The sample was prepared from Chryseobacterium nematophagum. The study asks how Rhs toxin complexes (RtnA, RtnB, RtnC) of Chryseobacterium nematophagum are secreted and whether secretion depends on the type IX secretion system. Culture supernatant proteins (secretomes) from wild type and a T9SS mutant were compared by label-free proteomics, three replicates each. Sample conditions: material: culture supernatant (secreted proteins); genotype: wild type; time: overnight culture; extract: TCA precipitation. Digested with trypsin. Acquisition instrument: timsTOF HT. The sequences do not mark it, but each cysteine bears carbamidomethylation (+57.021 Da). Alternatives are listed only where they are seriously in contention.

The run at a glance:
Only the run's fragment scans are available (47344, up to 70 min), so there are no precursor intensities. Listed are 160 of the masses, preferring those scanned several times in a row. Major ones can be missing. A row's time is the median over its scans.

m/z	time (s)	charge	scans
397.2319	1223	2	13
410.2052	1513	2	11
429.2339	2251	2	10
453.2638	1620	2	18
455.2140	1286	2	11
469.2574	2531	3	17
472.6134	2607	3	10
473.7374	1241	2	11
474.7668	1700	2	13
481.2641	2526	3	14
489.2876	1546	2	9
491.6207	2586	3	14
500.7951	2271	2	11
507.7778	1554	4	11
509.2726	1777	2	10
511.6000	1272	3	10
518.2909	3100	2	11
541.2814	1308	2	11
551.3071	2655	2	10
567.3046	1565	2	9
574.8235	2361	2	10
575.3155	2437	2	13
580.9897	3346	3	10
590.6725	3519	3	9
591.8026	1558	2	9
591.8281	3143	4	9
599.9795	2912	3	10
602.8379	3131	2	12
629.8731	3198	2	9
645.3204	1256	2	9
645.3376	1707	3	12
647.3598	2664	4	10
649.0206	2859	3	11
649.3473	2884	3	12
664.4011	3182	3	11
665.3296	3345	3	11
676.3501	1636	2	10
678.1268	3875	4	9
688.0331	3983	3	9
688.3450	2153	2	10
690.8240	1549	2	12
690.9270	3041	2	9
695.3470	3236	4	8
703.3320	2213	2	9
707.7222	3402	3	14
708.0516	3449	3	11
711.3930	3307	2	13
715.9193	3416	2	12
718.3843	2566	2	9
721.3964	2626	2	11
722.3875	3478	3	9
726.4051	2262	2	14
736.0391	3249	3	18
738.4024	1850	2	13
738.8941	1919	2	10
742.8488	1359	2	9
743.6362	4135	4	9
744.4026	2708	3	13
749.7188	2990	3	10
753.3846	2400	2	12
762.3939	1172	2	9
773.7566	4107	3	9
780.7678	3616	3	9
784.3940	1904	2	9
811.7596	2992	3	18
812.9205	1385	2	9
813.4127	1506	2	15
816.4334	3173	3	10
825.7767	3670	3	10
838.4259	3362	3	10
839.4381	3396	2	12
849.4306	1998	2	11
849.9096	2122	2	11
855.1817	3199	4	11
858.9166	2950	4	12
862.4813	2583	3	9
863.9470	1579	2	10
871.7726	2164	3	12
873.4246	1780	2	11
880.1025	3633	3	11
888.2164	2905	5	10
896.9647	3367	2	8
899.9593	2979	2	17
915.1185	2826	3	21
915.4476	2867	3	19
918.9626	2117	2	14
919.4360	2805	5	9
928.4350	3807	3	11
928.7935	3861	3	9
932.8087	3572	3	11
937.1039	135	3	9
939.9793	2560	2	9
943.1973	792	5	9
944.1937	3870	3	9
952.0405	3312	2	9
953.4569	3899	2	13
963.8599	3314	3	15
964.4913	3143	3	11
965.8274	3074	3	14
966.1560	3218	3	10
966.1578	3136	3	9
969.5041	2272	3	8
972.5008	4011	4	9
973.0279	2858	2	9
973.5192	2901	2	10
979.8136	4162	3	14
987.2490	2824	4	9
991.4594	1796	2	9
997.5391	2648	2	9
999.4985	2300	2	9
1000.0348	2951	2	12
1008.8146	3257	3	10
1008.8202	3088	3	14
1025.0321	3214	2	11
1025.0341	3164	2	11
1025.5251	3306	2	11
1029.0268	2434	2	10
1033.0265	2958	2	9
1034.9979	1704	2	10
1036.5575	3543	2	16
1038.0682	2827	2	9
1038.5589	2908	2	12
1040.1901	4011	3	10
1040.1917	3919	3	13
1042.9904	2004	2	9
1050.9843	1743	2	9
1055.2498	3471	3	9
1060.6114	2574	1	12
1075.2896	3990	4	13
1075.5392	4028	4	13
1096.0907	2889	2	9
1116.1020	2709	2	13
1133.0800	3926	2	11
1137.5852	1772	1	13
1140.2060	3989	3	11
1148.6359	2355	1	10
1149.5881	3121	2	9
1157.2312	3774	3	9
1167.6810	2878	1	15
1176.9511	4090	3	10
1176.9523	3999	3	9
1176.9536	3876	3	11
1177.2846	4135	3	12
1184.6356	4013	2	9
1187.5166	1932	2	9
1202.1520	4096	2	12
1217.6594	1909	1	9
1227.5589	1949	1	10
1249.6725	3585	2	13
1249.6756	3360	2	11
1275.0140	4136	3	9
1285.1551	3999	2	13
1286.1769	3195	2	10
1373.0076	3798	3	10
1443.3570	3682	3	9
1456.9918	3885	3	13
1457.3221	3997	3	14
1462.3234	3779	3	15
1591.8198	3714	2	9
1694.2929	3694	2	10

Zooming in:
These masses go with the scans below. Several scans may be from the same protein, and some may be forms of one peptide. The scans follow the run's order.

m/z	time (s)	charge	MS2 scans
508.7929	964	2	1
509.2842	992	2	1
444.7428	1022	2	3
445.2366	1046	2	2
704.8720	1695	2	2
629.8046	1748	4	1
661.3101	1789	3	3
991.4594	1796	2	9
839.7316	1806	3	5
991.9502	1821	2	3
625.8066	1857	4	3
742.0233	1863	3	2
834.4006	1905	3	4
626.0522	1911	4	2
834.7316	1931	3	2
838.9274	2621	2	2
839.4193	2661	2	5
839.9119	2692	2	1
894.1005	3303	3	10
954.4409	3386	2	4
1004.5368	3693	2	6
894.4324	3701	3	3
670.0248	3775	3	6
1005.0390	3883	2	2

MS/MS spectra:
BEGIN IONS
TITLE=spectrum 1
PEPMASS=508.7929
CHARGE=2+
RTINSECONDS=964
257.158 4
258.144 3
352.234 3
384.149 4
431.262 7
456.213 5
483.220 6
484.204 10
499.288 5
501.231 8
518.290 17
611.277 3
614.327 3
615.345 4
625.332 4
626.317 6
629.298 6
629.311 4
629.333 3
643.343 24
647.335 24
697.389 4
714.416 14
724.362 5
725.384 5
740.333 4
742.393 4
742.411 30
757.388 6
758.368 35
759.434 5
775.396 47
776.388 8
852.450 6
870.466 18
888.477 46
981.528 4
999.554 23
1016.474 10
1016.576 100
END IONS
Ion assignments: 431.26 is y4, 518.29 is y5, 647.34 is y6, 775.40 is y7, 888.48 is y8, 499.29 is b4, 643.34 is b6, 742.41 is b7, 870.47 is b8, 258.14 is y2-NH3, 629.33 is y6-H2O, 757.39 is y7-H2O, 758.37 is y7-NH3, 352.23 is b3-H2O, 625.33 is b6-H2O, 626.32 is b6-NH3, 725.38 is b7-NH3, 852.45 is b8-H2O, 615.35 is a6, 714.42 is a7, 1016.58 is parent
Plausible peptides:
  KIQESGVQK (secure)

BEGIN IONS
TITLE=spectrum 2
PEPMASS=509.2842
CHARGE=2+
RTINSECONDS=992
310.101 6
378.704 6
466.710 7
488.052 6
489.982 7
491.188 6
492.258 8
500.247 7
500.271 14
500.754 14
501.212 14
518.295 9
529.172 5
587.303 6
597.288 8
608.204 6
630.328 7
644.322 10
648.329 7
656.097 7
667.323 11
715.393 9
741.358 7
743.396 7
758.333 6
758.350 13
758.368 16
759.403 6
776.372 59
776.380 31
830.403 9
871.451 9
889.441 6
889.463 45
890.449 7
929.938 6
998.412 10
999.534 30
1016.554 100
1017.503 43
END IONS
Compared with scan 1, the neutral mass is about 0.98 Da heavier. Recurring here: that scan's y5. Moved by the same mass: that scan's b4 to 500.27, b6 to 644.32, b7 to 743.40, b8 to 871.45, y7 to 776.38.
Ion assignments: 518.30 is y5, 776.38 is y7, 889.46 is y8, 500.27 is b4, 587.30 is b5, 644.32 is b6, 743.40 is b7, 871.45 is b8, 758.37 is y7-H2O
Plausible peptides:
  KIQ[Deamidated]ESGVQK (probable)

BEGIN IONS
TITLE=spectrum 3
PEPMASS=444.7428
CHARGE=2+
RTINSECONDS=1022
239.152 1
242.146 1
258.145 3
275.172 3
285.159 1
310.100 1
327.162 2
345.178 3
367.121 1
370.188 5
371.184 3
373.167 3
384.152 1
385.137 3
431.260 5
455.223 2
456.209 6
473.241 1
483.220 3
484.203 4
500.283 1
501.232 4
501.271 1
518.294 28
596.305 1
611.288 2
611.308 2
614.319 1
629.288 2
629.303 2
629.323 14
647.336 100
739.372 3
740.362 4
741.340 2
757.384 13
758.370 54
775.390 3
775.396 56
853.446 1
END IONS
Against scan 1, the neutral mass is about 128.10 Da lighter. Shared peaks include scan 1's y4, y5, y6 and y7. Moved by the same mass: scan 1's b7 to 614.32 (b6 here).
Ion assignments: 275.17 is y2, 431.26 is y4, 518.29 is y5, 647.34 is y6, 775.40 is y7, 614.32 is b6, 258.15 is y2-NH3, 500.28 is y5-H2O, 501.27 is y5-NH3, 629.32 is y6-H2O, 757.38 is y7-H2O, 758.37 is y7-NH3, 596.31 is b6-H2O
Plausible peptides:
  IQESGVQK (secure)

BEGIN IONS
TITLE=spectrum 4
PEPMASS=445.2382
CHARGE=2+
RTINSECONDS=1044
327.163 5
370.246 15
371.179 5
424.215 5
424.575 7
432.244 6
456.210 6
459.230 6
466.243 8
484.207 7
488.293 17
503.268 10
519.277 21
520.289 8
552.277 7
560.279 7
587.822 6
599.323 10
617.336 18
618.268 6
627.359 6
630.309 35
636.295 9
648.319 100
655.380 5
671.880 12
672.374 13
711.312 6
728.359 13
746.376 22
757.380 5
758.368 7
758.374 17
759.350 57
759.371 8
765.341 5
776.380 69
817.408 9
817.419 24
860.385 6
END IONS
Compared with scan 3, the neutral mass is about 0.99 Da heavier. Moved by the same mass: scan 3's y4 to 432.24, y5 to 519.28, y6 to 648.32, y7 to 776.38.
Ion assignments: 432.24 is y4, 519.28 is y5, 648.32 is y6, 776.38 is y7, 630.31 is y6-H2O, 758.37 is y7-H2O, 759.35 is y7-NH3
Plausible peptides:
  IQESGVQ[Deamidated]K (probable)

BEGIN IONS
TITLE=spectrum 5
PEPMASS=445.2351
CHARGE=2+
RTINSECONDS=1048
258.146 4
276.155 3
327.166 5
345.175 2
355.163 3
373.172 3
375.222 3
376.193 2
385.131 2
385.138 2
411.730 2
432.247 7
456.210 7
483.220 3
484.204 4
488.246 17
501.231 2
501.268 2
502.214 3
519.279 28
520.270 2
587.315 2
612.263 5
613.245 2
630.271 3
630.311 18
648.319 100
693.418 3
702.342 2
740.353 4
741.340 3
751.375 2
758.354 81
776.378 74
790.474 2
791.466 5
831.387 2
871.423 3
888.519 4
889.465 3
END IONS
Same precursor as scan 4 and at about the same time. Shared peaks include that scan's y4, y5, y6 and y7.
Ion assignments: 276.16 is y2, 375.22 is y3, 432.25 is y4, 519.28 is y5, 648.32 is y6, 776.38 is y7, 258.15 is y2-H2O, 501.27 is y5-H2O, 630.31 is y6-H2O, 889.47 is parent, 373.17 is int ESGV
Plausible peptides:
  IQESGVQ[Deamidated]K (secure)

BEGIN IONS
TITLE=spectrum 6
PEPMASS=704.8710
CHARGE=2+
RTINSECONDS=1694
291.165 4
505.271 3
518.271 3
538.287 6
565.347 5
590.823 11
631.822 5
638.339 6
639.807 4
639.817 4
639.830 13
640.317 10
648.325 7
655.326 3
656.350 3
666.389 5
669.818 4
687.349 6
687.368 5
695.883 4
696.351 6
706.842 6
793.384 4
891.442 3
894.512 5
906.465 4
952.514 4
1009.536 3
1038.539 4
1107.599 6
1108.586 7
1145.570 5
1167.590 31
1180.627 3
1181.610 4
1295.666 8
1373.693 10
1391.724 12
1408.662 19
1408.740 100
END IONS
Compared with scan 4, this peptide measures about 519.27 Da heavier. Shifted by that mass: scan 4's y5 to 1038.54 (y9 here), y6 to 1167.59 (y10 here), y7 to 1295.67 (y11 here).
Ion assignments: 538.29 is y4, 666.39 is y5, 1038.54 is y9, 1167.59 is y10, 1295.67 is y11, 648.33 is y11^2, 631.82 is b11^2, 639.82 is y11-NH3^2, 696.35 is parent-NH3^2, 1408.74 is parent
Plausible peptides:
  IQESGVQ[Deamidated]KYIDK (probable)

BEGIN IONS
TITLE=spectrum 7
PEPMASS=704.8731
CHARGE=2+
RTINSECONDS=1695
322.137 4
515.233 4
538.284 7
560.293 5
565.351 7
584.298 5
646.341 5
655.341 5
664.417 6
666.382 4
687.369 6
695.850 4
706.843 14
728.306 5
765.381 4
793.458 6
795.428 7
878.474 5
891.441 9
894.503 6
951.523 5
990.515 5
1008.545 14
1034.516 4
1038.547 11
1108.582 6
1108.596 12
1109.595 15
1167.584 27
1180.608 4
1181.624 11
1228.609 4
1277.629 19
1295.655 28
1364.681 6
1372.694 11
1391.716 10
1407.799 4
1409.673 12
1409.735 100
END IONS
Same precursor as scan 6 and at about the same time. Shared peaks include that scan's y4, y5, y9, y10 and y11.
Ion assignments: 538.28 is y4, 666.38 is y5, 795.43 is y6, 894.50 is y7, 951.52 is y8, 1038.55 is y9, 1167.58 is y10, 584.30 is y10^2, 1295.66 is y11, 1034.52 is b9, 1277.63 is y11-H2O
Plausible peptides:
  IQESGVQ[Deamidated]KYIDK (secure)

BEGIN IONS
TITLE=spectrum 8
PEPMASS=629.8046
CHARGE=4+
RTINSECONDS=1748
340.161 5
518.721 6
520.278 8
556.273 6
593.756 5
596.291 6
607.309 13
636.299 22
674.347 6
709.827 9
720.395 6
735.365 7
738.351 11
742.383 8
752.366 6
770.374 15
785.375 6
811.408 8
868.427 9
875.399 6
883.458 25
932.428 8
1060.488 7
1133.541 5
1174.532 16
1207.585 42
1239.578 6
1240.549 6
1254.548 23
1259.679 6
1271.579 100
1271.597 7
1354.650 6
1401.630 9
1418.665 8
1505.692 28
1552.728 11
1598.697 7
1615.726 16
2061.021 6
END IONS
Ion assignments: 738.35 is y7, 875.40 is y8, 932.43 is y9, 1060.49 is y10, 1174.53 is y11, 1271.58 is y12, 636.30 is y12^2, 1418.67 is y13, 709.83 is y13^2, 1505.69 is y14, 520.28 is b4, 607.31 is b5, 770.37 is b6, 883.46 is b7, 674.35 is y7-CH4SO, 811.41 is y8-CH4SO, 868.43 is y9-CH4SO, 1207.59 is y12-CH4SO, 1254.55 is y12-NH3, 1354.65 is y13-CH4SO, 1401.63 is y13-NH3, 1615.73 is y15-H2O, 2061.02 is y19-CH4SO, 752.37 is b6-H2O, 742.38 is a6, 340.16 is int PNQ
Plausible peptides:
  YIDKSYIQSFPNQGHTM[Oxidation]NASAK (secure)

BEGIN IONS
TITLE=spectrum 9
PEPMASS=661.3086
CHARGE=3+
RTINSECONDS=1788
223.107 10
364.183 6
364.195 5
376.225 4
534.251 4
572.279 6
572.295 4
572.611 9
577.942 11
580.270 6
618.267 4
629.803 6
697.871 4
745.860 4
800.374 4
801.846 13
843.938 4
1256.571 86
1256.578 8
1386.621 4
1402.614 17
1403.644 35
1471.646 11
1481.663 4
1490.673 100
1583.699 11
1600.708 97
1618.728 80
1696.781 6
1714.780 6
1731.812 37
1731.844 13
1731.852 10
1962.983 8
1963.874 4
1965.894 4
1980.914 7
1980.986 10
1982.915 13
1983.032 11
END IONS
Ion assignments: 376.23 is y4, 580.27 is y11^2, 1256.57 is y12, 1403.64 is y13, 1490.67 is y14, 1618.73 is y15, 1731.81 is y16, 577.94 is y16^3, 364.18 is b3, 1386.62 is y13-NH3, 1600.71 is y15-H2O, 1714.78 is y16-NH3, 223.11 is a2
Plausible peptides:
  SYIQSFPNQ[Deamidated]GHTMNASAK (outside chance)
  SYIQSFPNQGHTMN[Deamidated]ASAK (outside chance)
  SYIQSFPN[Deamidated]QGHTMNASAK (outside chance)

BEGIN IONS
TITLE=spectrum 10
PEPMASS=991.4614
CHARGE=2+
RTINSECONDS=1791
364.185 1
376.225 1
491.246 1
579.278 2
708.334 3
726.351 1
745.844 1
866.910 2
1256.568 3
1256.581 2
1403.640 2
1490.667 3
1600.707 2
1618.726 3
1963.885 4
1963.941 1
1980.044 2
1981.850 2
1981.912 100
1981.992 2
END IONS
Ion assignments: 376.23 is y4, 491.25 is y5, 1256.57 is y12, 1403.64 is y13, 1490.67 is y14, 745.84 is y14^2, 1618.73 is y15, 364.19 is b3, 579.28 is b5, 726.35 is b6, 1600.71 is y15-H2O, 708.33 is b6-H2O, 1981.91 is parent
Plausible peptides:
  SYIQSFPNQGHTMN[Deamidated]ASAK (favoured)
  SYIQSFPNQ[Deamidated]GHTMNASAK (outside chance)

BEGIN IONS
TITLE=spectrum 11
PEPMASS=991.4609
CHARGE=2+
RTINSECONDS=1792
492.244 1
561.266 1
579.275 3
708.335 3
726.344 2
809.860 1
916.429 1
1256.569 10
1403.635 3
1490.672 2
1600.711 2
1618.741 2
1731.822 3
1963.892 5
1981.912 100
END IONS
Ion assignments: 916.43 is y9, 1256.57 is y12, 1403.64 is y13, 1490.67 is y14, 1618.74 is y15, 809.86 is y15^2, 1731.82 is y16, 492.24 is b4, 579.28 is b5, 726.34 is b6, 1600.71 is y15-H2O, 561.27 is b5-H2O, 708.34 is b6-H2O, 1981.91 is parent
Plausible peptides:
  SYIQSFPNQ[Deamidated]GHTMNASAK (uncertain)
  SYIQSFPN[Deamidated]QGHTMNASAK (outside chance)

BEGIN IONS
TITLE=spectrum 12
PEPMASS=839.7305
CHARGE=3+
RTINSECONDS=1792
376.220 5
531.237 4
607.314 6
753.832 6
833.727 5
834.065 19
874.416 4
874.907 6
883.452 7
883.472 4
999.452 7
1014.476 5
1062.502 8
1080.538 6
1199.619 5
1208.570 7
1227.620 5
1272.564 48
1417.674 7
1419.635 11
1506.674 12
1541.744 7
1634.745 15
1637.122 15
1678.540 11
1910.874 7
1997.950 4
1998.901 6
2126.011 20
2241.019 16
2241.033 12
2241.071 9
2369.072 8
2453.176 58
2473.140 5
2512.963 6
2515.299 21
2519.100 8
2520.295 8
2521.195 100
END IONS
Ion assignments: 376.22 is y4, 531.24 is y10^2, 1272.56 is y12, 1419.64 is y13, 1506.67 is y14, 753.83 is y14^2, 1634.75 is y15, 874.42 is y16^2, 1910.87 is y17, 999.45 is y18^2, 2126.01 is y19, 2241.02 is y20, 607.31 is b5, 883.45 is b7, 1208.57 is y12-CH4SO, 1080.54 is b9-H2O, 1227.62 is b10-H2O, 833.73 is parent-H2O^3, 834.07 is parent-NH3^3
Plausible peptides:
  YIDKSYIQSFPNQGHTM[Oxidation]N[Deamidated]ASAK (uncertain)
  YIDKSYIQSFPNQ[Deamidated]GHTM[Oxidation]NASAK (uncertain)
  YIDKSYIQSFPN[Deamidated]QGHTM[Oxidation]NASAK (outside chance)

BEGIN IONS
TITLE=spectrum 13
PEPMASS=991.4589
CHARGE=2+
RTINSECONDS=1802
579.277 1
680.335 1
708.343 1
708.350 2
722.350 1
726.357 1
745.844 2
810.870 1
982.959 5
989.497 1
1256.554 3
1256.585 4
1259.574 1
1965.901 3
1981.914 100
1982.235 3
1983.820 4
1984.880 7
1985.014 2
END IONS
Ion assignments: 722.35 is y7, 1256.55 is y12, 745.84 is y14^2, 579.28 is b5, 726.36 is b6, 708.34 is b6-H2O, 982.96 is parent-NH3^2, 1981.91 is parent
Plausible peptides:
  SYIQSFPNQ[Deamidated]GHTMNASAK (outside chance)
  SYIQSFPN[Deamidated]QGHTMNASAK (outside chance)
  SYIQSFPNQGHTMN[Deamidated]ASAK (outside chance)

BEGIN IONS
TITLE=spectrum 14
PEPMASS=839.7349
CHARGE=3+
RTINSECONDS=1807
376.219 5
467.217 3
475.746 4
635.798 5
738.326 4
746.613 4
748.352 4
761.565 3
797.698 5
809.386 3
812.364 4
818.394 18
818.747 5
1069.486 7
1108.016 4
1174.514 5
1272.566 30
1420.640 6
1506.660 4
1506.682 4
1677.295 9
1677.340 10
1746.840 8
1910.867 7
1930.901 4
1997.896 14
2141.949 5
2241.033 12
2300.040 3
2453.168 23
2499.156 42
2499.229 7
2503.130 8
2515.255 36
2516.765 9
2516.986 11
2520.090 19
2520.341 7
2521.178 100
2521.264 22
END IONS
Ion assignments: 376.22 is y4, 467.22 is y9^2, 1272.57 is y12, 1506.66 is y14, 1910.87 is y17, 1997.90 is y18, 2241.03 is y20, 2141.95 is b18, 2300.04 is b20, 818.39 is parent-CH4SO^3
Plausible peptides:
  YIDKSYIQSFPNQGHTM[Oxidation]N[Deamidated]ASAK (outside chance)
  YIDKSYIQSFPNQ[Deamidated]GHTM[Oxidation]NASAK (outside chance)
  YIDKSYIQSFPN[Deamidated]QGHTM[Oxidation]NASAK (outside chance)

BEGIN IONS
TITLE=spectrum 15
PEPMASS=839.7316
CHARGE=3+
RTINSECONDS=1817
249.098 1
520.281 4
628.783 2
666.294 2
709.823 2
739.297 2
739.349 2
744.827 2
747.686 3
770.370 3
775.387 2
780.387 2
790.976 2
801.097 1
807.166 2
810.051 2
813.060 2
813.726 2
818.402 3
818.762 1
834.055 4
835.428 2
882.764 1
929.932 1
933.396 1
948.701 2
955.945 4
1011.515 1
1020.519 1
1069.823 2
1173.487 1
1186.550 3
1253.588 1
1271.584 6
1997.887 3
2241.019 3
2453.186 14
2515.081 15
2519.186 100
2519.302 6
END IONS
Ion assignments: 1271.58 is y12, 709.82 is y13^2, 520.28 is b4, 770.37 is b6, 1011.52 is b8, 1253.59 is y12-H2O, 744.83 is y14-NH3^2
Plausible peptides:
  YIDKSYIQSFPNQGHTM[Oxidation]NASAK at M+1 (outside chance)
  YIDKSYIQ[Deamidated]SFPNQGHTM[Oxidation]NASAK (outside chance)

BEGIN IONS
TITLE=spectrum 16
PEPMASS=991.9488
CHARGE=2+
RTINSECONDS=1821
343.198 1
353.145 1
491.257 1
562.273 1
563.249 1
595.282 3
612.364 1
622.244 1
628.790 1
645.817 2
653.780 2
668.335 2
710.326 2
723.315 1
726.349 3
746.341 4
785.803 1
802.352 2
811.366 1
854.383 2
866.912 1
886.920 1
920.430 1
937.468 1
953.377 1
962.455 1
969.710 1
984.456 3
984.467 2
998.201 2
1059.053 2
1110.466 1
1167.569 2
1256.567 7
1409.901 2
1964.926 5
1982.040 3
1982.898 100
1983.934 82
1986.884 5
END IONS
Ion assignments: none made
Plausible peptides: not identified

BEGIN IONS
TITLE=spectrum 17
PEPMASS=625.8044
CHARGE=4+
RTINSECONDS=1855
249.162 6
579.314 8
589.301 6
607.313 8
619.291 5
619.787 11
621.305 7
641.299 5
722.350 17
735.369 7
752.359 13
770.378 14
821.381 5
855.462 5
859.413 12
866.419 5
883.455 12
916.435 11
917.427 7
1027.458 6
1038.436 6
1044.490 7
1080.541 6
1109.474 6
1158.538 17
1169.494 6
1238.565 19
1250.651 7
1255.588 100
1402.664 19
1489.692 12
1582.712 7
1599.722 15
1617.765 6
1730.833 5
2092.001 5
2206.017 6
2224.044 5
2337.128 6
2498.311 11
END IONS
Relative to scan 8, the neutral mass is about 16.00 Da lighter. Recurring here: scan 8's b5, b6 and b7. Shifted by that mass: that scan's y7 to 722.35, y8 to 859.41, y9 to 916.44, y10 to 1044.49, y11 to 1158.54.
Ion assignments: 621.31 is y6, 722.35 is y7, 859.41 is y8, 916.44 is y9, 1044.49 is y10, 1158.54 is y11, 1255.59 is y12, 1402.66 is y13, 1489.69 is y14, 1617.77 is y15, 1730.83 is y16, 2224.04 is y20, 2337.13 is y21, 607.31 is b5, 770.38 is b6, 883.46 is b7, 1027.46 is y10-NH3, 1238.57 is y12-NH3, 619.29 is y12-H2O^2, 619.79 is y12-NH3^2, 1599.72 is y15-H2O, 2092.00 is y19-NH3, 2206.02 is y20-H2O, 589.30 is b5-H2O, 752.36 is b6-H2O, 866.42 is b7-NH3, 1080.54 is b9-H2O, 249.16 is a2, 579.31 is a5, 855.46 is a7
Plausible peptides:
  YIDKSYIQSFPNQGHTMNASAK (secure)

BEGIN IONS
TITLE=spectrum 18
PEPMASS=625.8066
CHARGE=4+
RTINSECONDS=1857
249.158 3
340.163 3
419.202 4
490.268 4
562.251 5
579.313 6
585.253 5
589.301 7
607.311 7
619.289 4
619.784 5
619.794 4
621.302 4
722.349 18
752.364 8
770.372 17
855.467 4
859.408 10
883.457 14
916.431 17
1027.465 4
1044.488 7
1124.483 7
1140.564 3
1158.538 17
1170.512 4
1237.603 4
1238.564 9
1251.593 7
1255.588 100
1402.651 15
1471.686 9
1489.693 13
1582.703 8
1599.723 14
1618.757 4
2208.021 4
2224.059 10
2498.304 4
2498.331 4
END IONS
The same precursor as scan 17 and at about the same time. Recurring here: that scan's y8, y9, y10, y11, y12, y13, y14 and y20.
Ion assignments: 490.27 is y5, 621.30 is y6, 722.35 is y7, 859.41 is y8, 916.43 is y9, 1044.49 is y10, 1158.54 is y11, 1255.59 is y12, 419.20 is y12^3, 1402.65 is y13, 1489.69 is y14, 2224.06 is y20, 607.31 is b5, 770.37 is b6, 883.46 is b7, 1027.47 is y10-NH3, 1238.56 is y12-NH3, 619.29 is y12-H2O^2, 619.78 is y12-NH3^2, 1471.69 is y14-H2O, 1599.72 is y15-H2O, 589.30 is b5-H2O, 752.36 is b6-H2O, 249.16 is a2, 579.31 is a5, 855.47 is a7, 340.16 is int PNQ, 619.79 is y12-H2O^2 isotope
Plausible peptides:
  YIDKSYIQSFPNQGHTMNASAK (secure)

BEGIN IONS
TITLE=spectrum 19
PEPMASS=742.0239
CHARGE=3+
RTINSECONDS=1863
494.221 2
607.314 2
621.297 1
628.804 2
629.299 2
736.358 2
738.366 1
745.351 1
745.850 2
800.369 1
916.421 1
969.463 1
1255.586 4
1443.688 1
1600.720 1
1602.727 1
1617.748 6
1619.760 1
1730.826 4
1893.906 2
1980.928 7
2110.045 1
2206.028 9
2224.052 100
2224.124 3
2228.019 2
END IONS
Against scan 17, this peptide measures about 276.14 Da lighter. The peaks in common include scan 17's y6, y9, y12, y15 and y16. Shifted by that mass: scan 17's b7 to 607.31 (b5 here).
Ion assignments: 621.30 is y6, 916.42 is y9, 1255.59 is y12, 745.35 is y14^2, 1617.75 is y15, 1730.83 is y16, 1893.91 is y17, 1980.93 is y18, 494.22 is b4, 607.31 is b5, 969.46 is b8, 1600.72 is y15-NH3, 800.37 is y15-H2O^2, 736.36 is parent-NH3^3, 2224.05 is parent, 745.85 is y14^2 isotope
Plausible peptides:
  DKSYIQSFPNQGHTMNASAK (probable)

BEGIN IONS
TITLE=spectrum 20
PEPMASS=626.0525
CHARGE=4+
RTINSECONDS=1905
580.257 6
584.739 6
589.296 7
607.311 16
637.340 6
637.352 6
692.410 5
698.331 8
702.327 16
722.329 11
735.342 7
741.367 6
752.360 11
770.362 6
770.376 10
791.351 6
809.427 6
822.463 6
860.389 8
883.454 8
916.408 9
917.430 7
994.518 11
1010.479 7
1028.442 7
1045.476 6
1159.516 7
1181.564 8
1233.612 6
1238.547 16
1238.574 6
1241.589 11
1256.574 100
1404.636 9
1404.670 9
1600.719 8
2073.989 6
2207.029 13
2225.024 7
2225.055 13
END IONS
Compared with scan 18, this peptide measures about 0.98 Da heavier. Shared peaks include that scan's b5, b6 and b7. Shifted by that mass: that scan's y8 to 860.39, y9 to 917.43, y10 to 1045.48, y11 to 1159.52, y12 to 1256.57.
Ion assignments: 860.39 is y8, 917.43 is y9, 1045.48 is y10, 1159.52 is y11, 580.26 is y11^2, 1256.57 is y12, 702.33 is y13^2, 2225.02 is y20, 607.31 is b5, 770.38 is b6, 883.45 is b7, 1028.44 is y10-NH3, 1238.55 is y12-H2O, 1600.72 is y15-H2O, 2207.03 is y20-H2O, 589.30 is b5-H2O, 752.36 is b6-H2O
Plausible peptides:
  YIDKSYIQSFPNQGHTMN[Deamidated]ASAK (favoured)

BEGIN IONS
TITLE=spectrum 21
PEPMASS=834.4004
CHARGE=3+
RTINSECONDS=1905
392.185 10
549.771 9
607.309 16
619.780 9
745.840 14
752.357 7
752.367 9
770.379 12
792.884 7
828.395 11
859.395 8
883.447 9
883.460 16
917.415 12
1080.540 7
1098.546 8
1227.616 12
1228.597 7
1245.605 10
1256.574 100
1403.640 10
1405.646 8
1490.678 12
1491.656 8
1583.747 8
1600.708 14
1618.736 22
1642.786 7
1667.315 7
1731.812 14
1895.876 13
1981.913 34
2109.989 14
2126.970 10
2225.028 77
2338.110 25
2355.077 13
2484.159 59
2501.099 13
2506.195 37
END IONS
Compared with scan 18, the neutral mass is about 0.98 Da heavier. The peaks in common include scan 18's b5, b6 and b7. Moved by the same mass: scan 18's y9 to 917.42, y12 to 1256.57, y13 to 1403.64, y14 to 1490.68, y20 to 2225.03.
Ion assignments: 917.42 is y9, 1256.57 is y12, 1403.64 is y13, 1490.68 is y14, 745.84 is y14^2, 1618.74 is y15, 1731.81 is y16, 1981.91 is y18, 2109.99 is y19, 2225.03 is y20, 2338.11 is y21, 392.19 is b3, 607.31 is b5, 770.38 is b6, 883.46 is b7, 1098.55 is b9, 549.77 is b9^2, 1245.61 is b10, 792.88 is b13^2, 2355.08 is b21, 619.78 is y12-H2O^2, 1600.71 is y15-H2O, 752.36 is b6-H2O, 1080.54 is b9-H2O, 1227.62 is b10-H2O, 1228.60 is b10-NH3, 828.40 is parent-H2O^3
Plausible peptides:
  YIDKSYIQSFPNQGHTMN[Deamidated]ASAK (favoured)

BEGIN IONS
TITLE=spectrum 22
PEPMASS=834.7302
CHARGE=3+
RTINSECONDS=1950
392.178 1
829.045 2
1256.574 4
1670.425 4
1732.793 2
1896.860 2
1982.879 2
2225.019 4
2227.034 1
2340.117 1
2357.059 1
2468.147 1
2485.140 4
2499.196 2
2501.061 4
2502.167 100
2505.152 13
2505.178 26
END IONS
Ion assignments: 1256.57 is y12, 1732.79 is y16, 1982.88 is y18, 392.18 is b3, 829.05 is parent-NH3^3, 2502.17 is parent
Plausible peptides:
  YIDKSYIQ[Deamidated]SFPNQ[Deamidated]GHTMNASAK (outside chance)
  YIDKSYIQ[Deamidated]SFPN[Deamidated]QGHTMNASAK (outside chance)
  YIDKSYIQ[Deamidated]SFPNQGHTMN[Deamidated]ASAK (outside chance)
  YIDKSYIQSFPNQGHTMN[Deamidated]ASAK at M+1 (outside chance)

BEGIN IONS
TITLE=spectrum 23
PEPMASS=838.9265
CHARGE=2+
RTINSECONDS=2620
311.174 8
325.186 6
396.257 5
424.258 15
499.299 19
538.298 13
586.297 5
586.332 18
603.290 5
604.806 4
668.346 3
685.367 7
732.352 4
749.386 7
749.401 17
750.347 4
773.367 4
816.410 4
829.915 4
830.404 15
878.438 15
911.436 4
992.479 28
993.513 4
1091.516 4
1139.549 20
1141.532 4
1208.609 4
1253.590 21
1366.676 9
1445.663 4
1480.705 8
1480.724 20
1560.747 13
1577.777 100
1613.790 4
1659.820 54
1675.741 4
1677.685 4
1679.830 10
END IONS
Ion assignments: 499.30 is y4, 586.33 is y5, 749.40 is y6, 878.44 is y7, 992.48 is y8, 1139.55 is y9, 1253.59 is y10, 1366.68 is y11, 1480.72 is y12, 1577.78 is y13, 311.17 is b3, 424.26 is b4, 538.30 is b5, 685.37 is b6, 1091.52 is b9, 732.35 is y12-NH3^2, 1560.75 is y13-NH3, 668.35 is b6-NH3, 911.44 is b8-NH3, 829.92 is parent-H2O^2, 830.40 is parent-NH3^2, 325.19 is int PNL, 586.30 is int PNLNF
Plausible peptides:
  VPNLNFNEYSPINR (secure)

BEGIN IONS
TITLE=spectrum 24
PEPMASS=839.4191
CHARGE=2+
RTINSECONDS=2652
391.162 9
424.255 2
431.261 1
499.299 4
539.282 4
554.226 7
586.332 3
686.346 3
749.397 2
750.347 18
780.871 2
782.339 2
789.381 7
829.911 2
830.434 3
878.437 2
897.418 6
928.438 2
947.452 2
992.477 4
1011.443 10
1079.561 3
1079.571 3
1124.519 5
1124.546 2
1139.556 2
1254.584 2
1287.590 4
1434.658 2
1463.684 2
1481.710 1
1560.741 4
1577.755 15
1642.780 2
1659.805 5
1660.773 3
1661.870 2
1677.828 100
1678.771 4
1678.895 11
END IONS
Against scan 23, the neutral mass is about 0.99 Da heavier. The peaks in common include that scan's b4, y4, y5, y6, y7, y8 and y9. Shifted by that mass: scan 23's b5 to 539.28, b6 to 686.35, y10 to 1254.58, y12 to 1481.71.
Ion assignments: 499.30 is y4, 586.33 is y5, 749.40 is y6, 878.44 is y7, 992.48 is y8, 1139.56 is y9, 1254.58 is y10, 1481.71 is y12, 424.26 is b4, 539.28 is b5, 686.35 is b6, 1463.68 is y12-H2O, 1560.74 is y13-H2O, 780.87 is y13-H2O^2, 1677.83 is parent
Plausible peptides:
  VPNLN[Deamidated]FNEYSPINR (probable)

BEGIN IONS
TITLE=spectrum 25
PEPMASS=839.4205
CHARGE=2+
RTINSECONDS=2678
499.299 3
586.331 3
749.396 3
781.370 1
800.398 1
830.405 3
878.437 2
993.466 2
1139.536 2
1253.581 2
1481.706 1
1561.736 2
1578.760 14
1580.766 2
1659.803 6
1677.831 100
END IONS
Same precursor as scan 24 and at about the same time. A modification may sit on another residue here, which would move the fragments between the two sites. The peaks in common include scan 24's y4, y5, y6, y7, y9 and y12.
Ion assignments: 499.30 is y4, 586.33 is y5, 749.40 is y6, 878.44 is y7, 1139.54 is y9, 1253.58 is y10, 1481.71 is y12, 1578.76 is y13, 800.40 is b7, 1561.74 is y13-NH3, 781.37 is y13-NH3^2, 830.41 is parent-H2O^2, 1677.83 is parent
Plausible peptides:
  VPN[Deamidated]LNFNEYSPINR (uncertain)
  VPNLNFN[Deamidated]EYSPINR (outside chance)
  VPNLN[Deamidated]FNEYSPINR (outside chance)

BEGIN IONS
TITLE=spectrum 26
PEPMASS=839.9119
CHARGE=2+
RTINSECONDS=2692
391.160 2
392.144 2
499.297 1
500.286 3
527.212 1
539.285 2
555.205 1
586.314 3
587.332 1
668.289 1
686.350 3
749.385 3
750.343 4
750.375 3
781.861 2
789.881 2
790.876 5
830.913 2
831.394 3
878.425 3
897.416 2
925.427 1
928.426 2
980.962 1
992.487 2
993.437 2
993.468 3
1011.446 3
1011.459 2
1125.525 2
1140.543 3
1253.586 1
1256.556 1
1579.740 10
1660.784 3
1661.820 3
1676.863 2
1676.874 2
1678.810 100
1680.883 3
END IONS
Ion assignments: 499.30 is y4, 749.39 is y6, 878.43 is y7, 993.47 is y8, 1140.54 is y9, 1579.74 is y13, 539.29 is b5, 686.35 is b6, 781.86 is y13-NH3^2, 830.91 is parent-H2O^2, 831.39 is parent-NH3^2, 1678.81 is parent
Plausible peptides:
  VPN[Deamidated]LNFN[Deamidated]EYSPINR (uncertain)
  VPNLN[Deamidated]FN[Deamidated]EYSPINR (outside chance)
  VPN[Deamidated]LNFNEYSPIN[Deamidated]R (outside chance)

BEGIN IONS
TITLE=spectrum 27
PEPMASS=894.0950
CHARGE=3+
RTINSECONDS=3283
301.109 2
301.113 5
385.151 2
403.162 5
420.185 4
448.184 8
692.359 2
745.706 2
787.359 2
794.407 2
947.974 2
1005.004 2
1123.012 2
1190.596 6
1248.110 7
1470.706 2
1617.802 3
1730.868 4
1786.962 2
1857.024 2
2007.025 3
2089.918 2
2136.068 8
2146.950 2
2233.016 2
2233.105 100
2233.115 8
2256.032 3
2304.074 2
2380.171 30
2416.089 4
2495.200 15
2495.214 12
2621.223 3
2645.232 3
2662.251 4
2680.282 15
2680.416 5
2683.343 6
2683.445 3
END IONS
Ion assignments: 692.36 is y7, 1470.71 is y14, 1617.80 is y15, 1730.87 is y16, 2007.03 is y18, 2136.07 is y19, 2233.11 is y20, 2380.17 is y21, 1190.60 is y21^2, 2495.20 is y22, 1248.11 is y22^2, 301.11 is b3, 448.18 is b4, 787.36 is b7, 2680.28 is parent
Plausible peptides:
  ANDFPEIYLFYGESDKVLSGSNSK (probable)

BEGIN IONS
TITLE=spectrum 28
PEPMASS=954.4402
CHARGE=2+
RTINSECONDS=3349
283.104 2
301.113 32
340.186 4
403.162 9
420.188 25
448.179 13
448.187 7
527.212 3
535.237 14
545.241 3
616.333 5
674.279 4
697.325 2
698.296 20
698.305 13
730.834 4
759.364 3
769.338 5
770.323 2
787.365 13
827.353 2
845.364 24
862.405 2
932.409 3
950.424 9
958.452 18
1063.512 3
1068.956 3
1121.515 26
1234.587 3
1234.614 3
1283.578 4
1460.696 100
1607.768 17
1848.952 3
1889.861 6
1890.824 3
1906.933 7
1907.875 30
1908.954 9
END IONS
Against scan 27, this peptide measures about 772.40 Da lighter. The peaks in common include that scan's b3, b4 and b7. Moved by the same mass: scan 27's y14 to 698.30 (y6 here), y16 to 958.45 (y8 here), y20 to 1460.70 (y12 here), y21 to 1607.77 (y13 here).
Ion assignments: 535.24 is y5, 698.30 is y6, 845.36 is y7, 958.45 is y8, 1121.52 is y9, 1234.59 is y10, 1460.70 is y12, 1607.77 is y13, 301.11 is b3, 448.18 is b4, 545.24 is b5, 674.28 is b6, 787.37 is b7, 950.42 is b8, 1063.51 is b9, 827.35 is y7-H2O, 283.10 is b3-H2O, 770.32 is b7-NH3, 932.41 is b8-H2O, 420.19 is a4, 759.36 is a7, 1907.88 is parent, 340.19 is int PEI, 616.33 is int PEIYL
Plausible peptides:
  ANDFPEIYLFYGESDK (secure)

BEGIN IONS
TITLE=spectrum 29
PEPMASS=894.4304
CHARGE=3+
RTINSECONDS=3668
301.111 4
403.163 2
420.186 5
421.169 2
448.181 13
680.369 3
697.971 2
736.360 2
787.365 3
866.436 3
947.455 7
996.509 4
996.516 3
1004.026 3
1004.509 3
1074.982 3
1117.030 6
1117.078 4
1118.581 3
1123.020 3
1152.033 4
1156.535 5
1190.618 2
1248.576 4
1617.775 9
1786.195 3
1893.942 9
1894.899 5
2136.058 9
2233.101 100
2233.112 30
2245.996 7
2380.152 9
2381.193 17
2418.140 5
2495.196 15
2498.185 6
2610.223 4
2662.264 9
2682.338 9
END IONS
Ion assignments: 1617.78 is y15, 1893.94 is y17, 947.46 is y17^2, 1004.03 is y18^2, 2136.06 is y19, 2233.10 is y20, 2380.15 is y21, 2495.20 is y22, 301.11 is b3, 448.18 is b4, 787.37 is b7, 420.19 is a4
Plausible peptides:
  ANDFPEIYLFYGESDKVLSGSNSK at M+1 (probable)

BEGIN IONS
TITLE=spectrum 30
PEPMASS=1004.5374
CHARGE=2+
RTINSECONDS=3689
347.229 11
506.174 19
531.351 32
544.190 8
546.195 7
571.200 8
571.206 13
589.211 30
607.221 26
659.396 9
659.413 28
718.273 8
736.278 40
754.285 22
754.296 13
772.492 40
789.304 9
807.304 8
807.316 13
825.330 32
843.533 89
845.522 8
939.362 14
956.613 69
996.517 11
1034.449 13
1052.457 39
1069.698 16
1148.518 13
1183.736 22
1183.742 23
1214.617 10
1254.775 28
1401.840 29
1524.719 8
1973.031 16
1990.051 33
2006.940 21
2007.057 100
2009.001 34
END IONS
Ion assignments: 347.23 is y3, 531.35 is y5, 659.41 is y6, 772.49 is y7, 843.53 is y8, 956.61 is y9, 1069.70 is y10, 1183.74 is y11, 1254.78 is y12, 1401.84 is y13, 506.17 is b5, 607.22 is b6, 754.29 is b7, 825.33 is b8, 939.36 is b9, 1052.46 is b10, 589.21 is b6-H2O, 736.28 is b7-H2O, 807.32 is b8-H2O, 1034.45 is b10-H2O, 1148.52 is b11-NH3
Plausible peptides:
  SDSN[Deamidated]TTFANLIALQALTVK (probable)

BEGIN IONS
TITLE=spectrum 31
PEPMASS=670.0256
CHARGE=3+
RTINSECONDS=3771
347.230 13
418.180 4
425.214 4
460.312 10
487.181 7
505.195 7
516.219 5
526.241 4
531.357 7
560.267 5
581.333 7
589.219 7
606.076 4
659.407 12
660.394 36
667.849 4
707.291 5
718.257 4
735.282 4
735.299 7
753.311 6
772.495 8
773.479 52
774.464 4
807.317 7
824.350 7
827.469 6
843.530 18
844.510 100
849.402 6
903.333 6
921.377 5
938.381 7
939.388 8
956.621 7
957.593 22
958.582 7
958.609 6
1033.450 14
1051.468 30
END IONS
Ion assignments: 347.23 is y3, 460.31 is y4, 531.36 is y5, 660.39 is y6, 773.48 is y7, 844.51 is y8, 957.59 is y9, 505.20 is b5, 753.31 is b7, 824.35 is b8, 938.38 is b9, 1051.47 is b10, 487.18 is b5-H2O, 589.22 is b6-NH3, 735.30 is b7-H2O, 807.32 is b8-NH3, 921.38 is b9-NH3, 1033.45 is b10-H2O, 939.39 is b9 isotope
Plausible peptides:
  SDSNTTFANLIALQ[Deamidated]ALTVK (secure)

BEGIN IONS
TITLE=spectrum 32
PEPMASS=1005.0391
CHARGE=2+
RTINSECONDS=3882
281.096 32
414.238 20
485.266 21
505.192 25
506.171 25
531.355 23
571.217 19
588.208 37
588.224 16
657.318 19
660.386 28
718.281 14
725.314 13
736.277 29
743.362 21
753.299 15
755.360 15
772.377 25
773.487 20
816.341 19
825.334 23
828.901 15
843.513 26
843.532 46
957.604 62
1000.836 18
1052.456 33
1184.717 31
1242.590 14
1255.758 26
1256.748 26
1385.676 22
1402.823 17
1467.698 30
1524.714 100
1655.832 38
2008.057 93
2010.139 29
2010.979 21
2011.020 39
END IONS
Ion assignments: 531.36 is y5, 660.39 is y6, 773.49 is y7, 957.60 is y9, 1184.72 is y11, 1255.76 is y12, 1402.82 is y13, 505.19 is b5, 753.30 is b7, 588.22 is b6-H2O, 736.28 is b7-NH3, 2008.06 is parent
Plausible peptides:
  SDSNTTFANLIALQ[Deamidated]ALTVK at M+1 (uncertain)
  SDSN[Deamidated]TTFANLIALQ[Deamidated]ALTVK (outside chance)

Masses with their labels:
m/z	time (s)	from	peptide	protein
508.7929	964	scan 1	KIQESGVQK	Alpha/beta hydrolase (A0A3M7LG72)
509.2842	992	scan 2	KIQ[Deamidated]ESGVQK	Alpha/beta hydrolase (A0A3M7LG72)
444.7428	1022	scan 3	IQESGVQK	Alpha/beta hydrolase (A0A3M7LG72)
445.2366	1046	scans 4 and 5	IQESGVQ[Deamidated]K	Alpha/beta hydrolase (A0A3M7LG72)
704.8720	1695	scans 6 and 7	IQESGVQ[Deamidated]KYIDK	Alpha/beta hydrolase (A0A3M7LG72)
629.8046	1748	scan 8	YIDKSYIQSFPNQGHTM[Oxidation]NASAK	Alpha/beta hydrolase (A0A3M7LG72)
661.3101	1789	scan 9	SYIQSFPNQ[Deamidated]GHTMNASAK (only a guess)	Alpha/beta hydrolase (A0A3M7LG72), if the peptide is right
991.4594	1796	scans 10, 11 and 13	SYIQSFPNQGHTMN[Deamidated]ASAK (site uncertain)	Alpha/beta hydrolase (A0A3M7LG72)
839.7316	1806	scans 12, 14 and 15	YIDKSYIQSFPNQGHTM[Oxidation]N[Deamidated]ASAK (site uncertain)	Alpha/beta hydrolase (A0A3M7LG72)
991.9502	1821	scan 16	unknown	-
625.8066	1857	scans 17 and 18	YIDKSYIQSFPNQGHTMNASAK	Alpha/beta hydrolase (A0A3M7LG72)
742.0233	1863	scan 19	DKSYIQSFPNQGHTMNASAK	Alpha/beta hydrolase (A0A3M7LG72)
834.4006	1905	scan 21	YIDKSYIQSFPNQGHTMN[Deamidated]ASAK (uncertain)	Alpha/beta hydrolase (A0A3M7LG72), if the peptide is right
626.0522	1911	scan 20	YIDKSYIQSFPNQGHTMN[Deamidated]ASAK (uncertain)	Alpha/beta hydrolase (A0A3M7LG72), if the peptide is right
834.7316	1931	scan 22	YIDKSYIQ[Deamidated]SFPNQ[Deamidated]GHTMNASAK (only a guess)	Alpha/beta hydrolase (A0A3M7LG72), if the peptide is right
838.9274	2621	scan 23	VPNLNFNEYSPINR	Alpha/beta hydrolase (A0A3M7LG72)
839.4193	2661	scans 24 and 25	VPNLN[Deamidated]FNEYSPINR	Alpha/beta hydrolase (A0A3M7LG72)
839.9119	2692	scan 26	VPN[Deamidated]LNFN[Deamidated]EYSPINR (only a guess)	Alpha/beta hydrolase (A0A3M7LG72), if the peptide is right
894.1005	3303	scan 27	ANDFPEIYLFYGESDKVLSGSNSK	Alpha/beta hydrolase (A0A3M7LG72)
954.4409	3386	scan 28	ANDFPEIYLFYGESDK	Alpha/beta hydrolase (A0A3M7LG72)
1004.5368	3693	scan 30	SDSN[Deamidated]TTFANLIALQALTVK	Alpha/beta hydrolase (A0A3M7LG72)
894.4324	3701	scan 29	ANDFPEIYLFYGESDKVLSGSNSK at M+1	Alpha/beta hydrolase (A0A3M7LG72)
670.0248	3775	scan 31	SDSNTTFANLIALQ[Deamidated]ALTVK	Alpha/beta hydrolase (A0A3M7LG72)
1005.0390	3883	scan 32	SDSNTTFANLIALQ[Deamidated]ALTVK at M+1 (uncertain)	Alpha/beta hydrolase (A0A3M7LG72)

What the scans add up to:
- Scans 1, 2, 3, 4, 5, 6, 7, 8, 10, 11, 12, 17, 18, 19, 23, 24, 25, 27, 28, 29, 30, 31 and 32: 10 peptides of Alpha/beta hydrolase (D1632_03905, A0A3M7LG72). These scans cover residues 205-237, 244-267 and 272-302 of its 315 residues. Scans 9, 13, 14, 15, 20, 21, 22 and 26 may belong here too.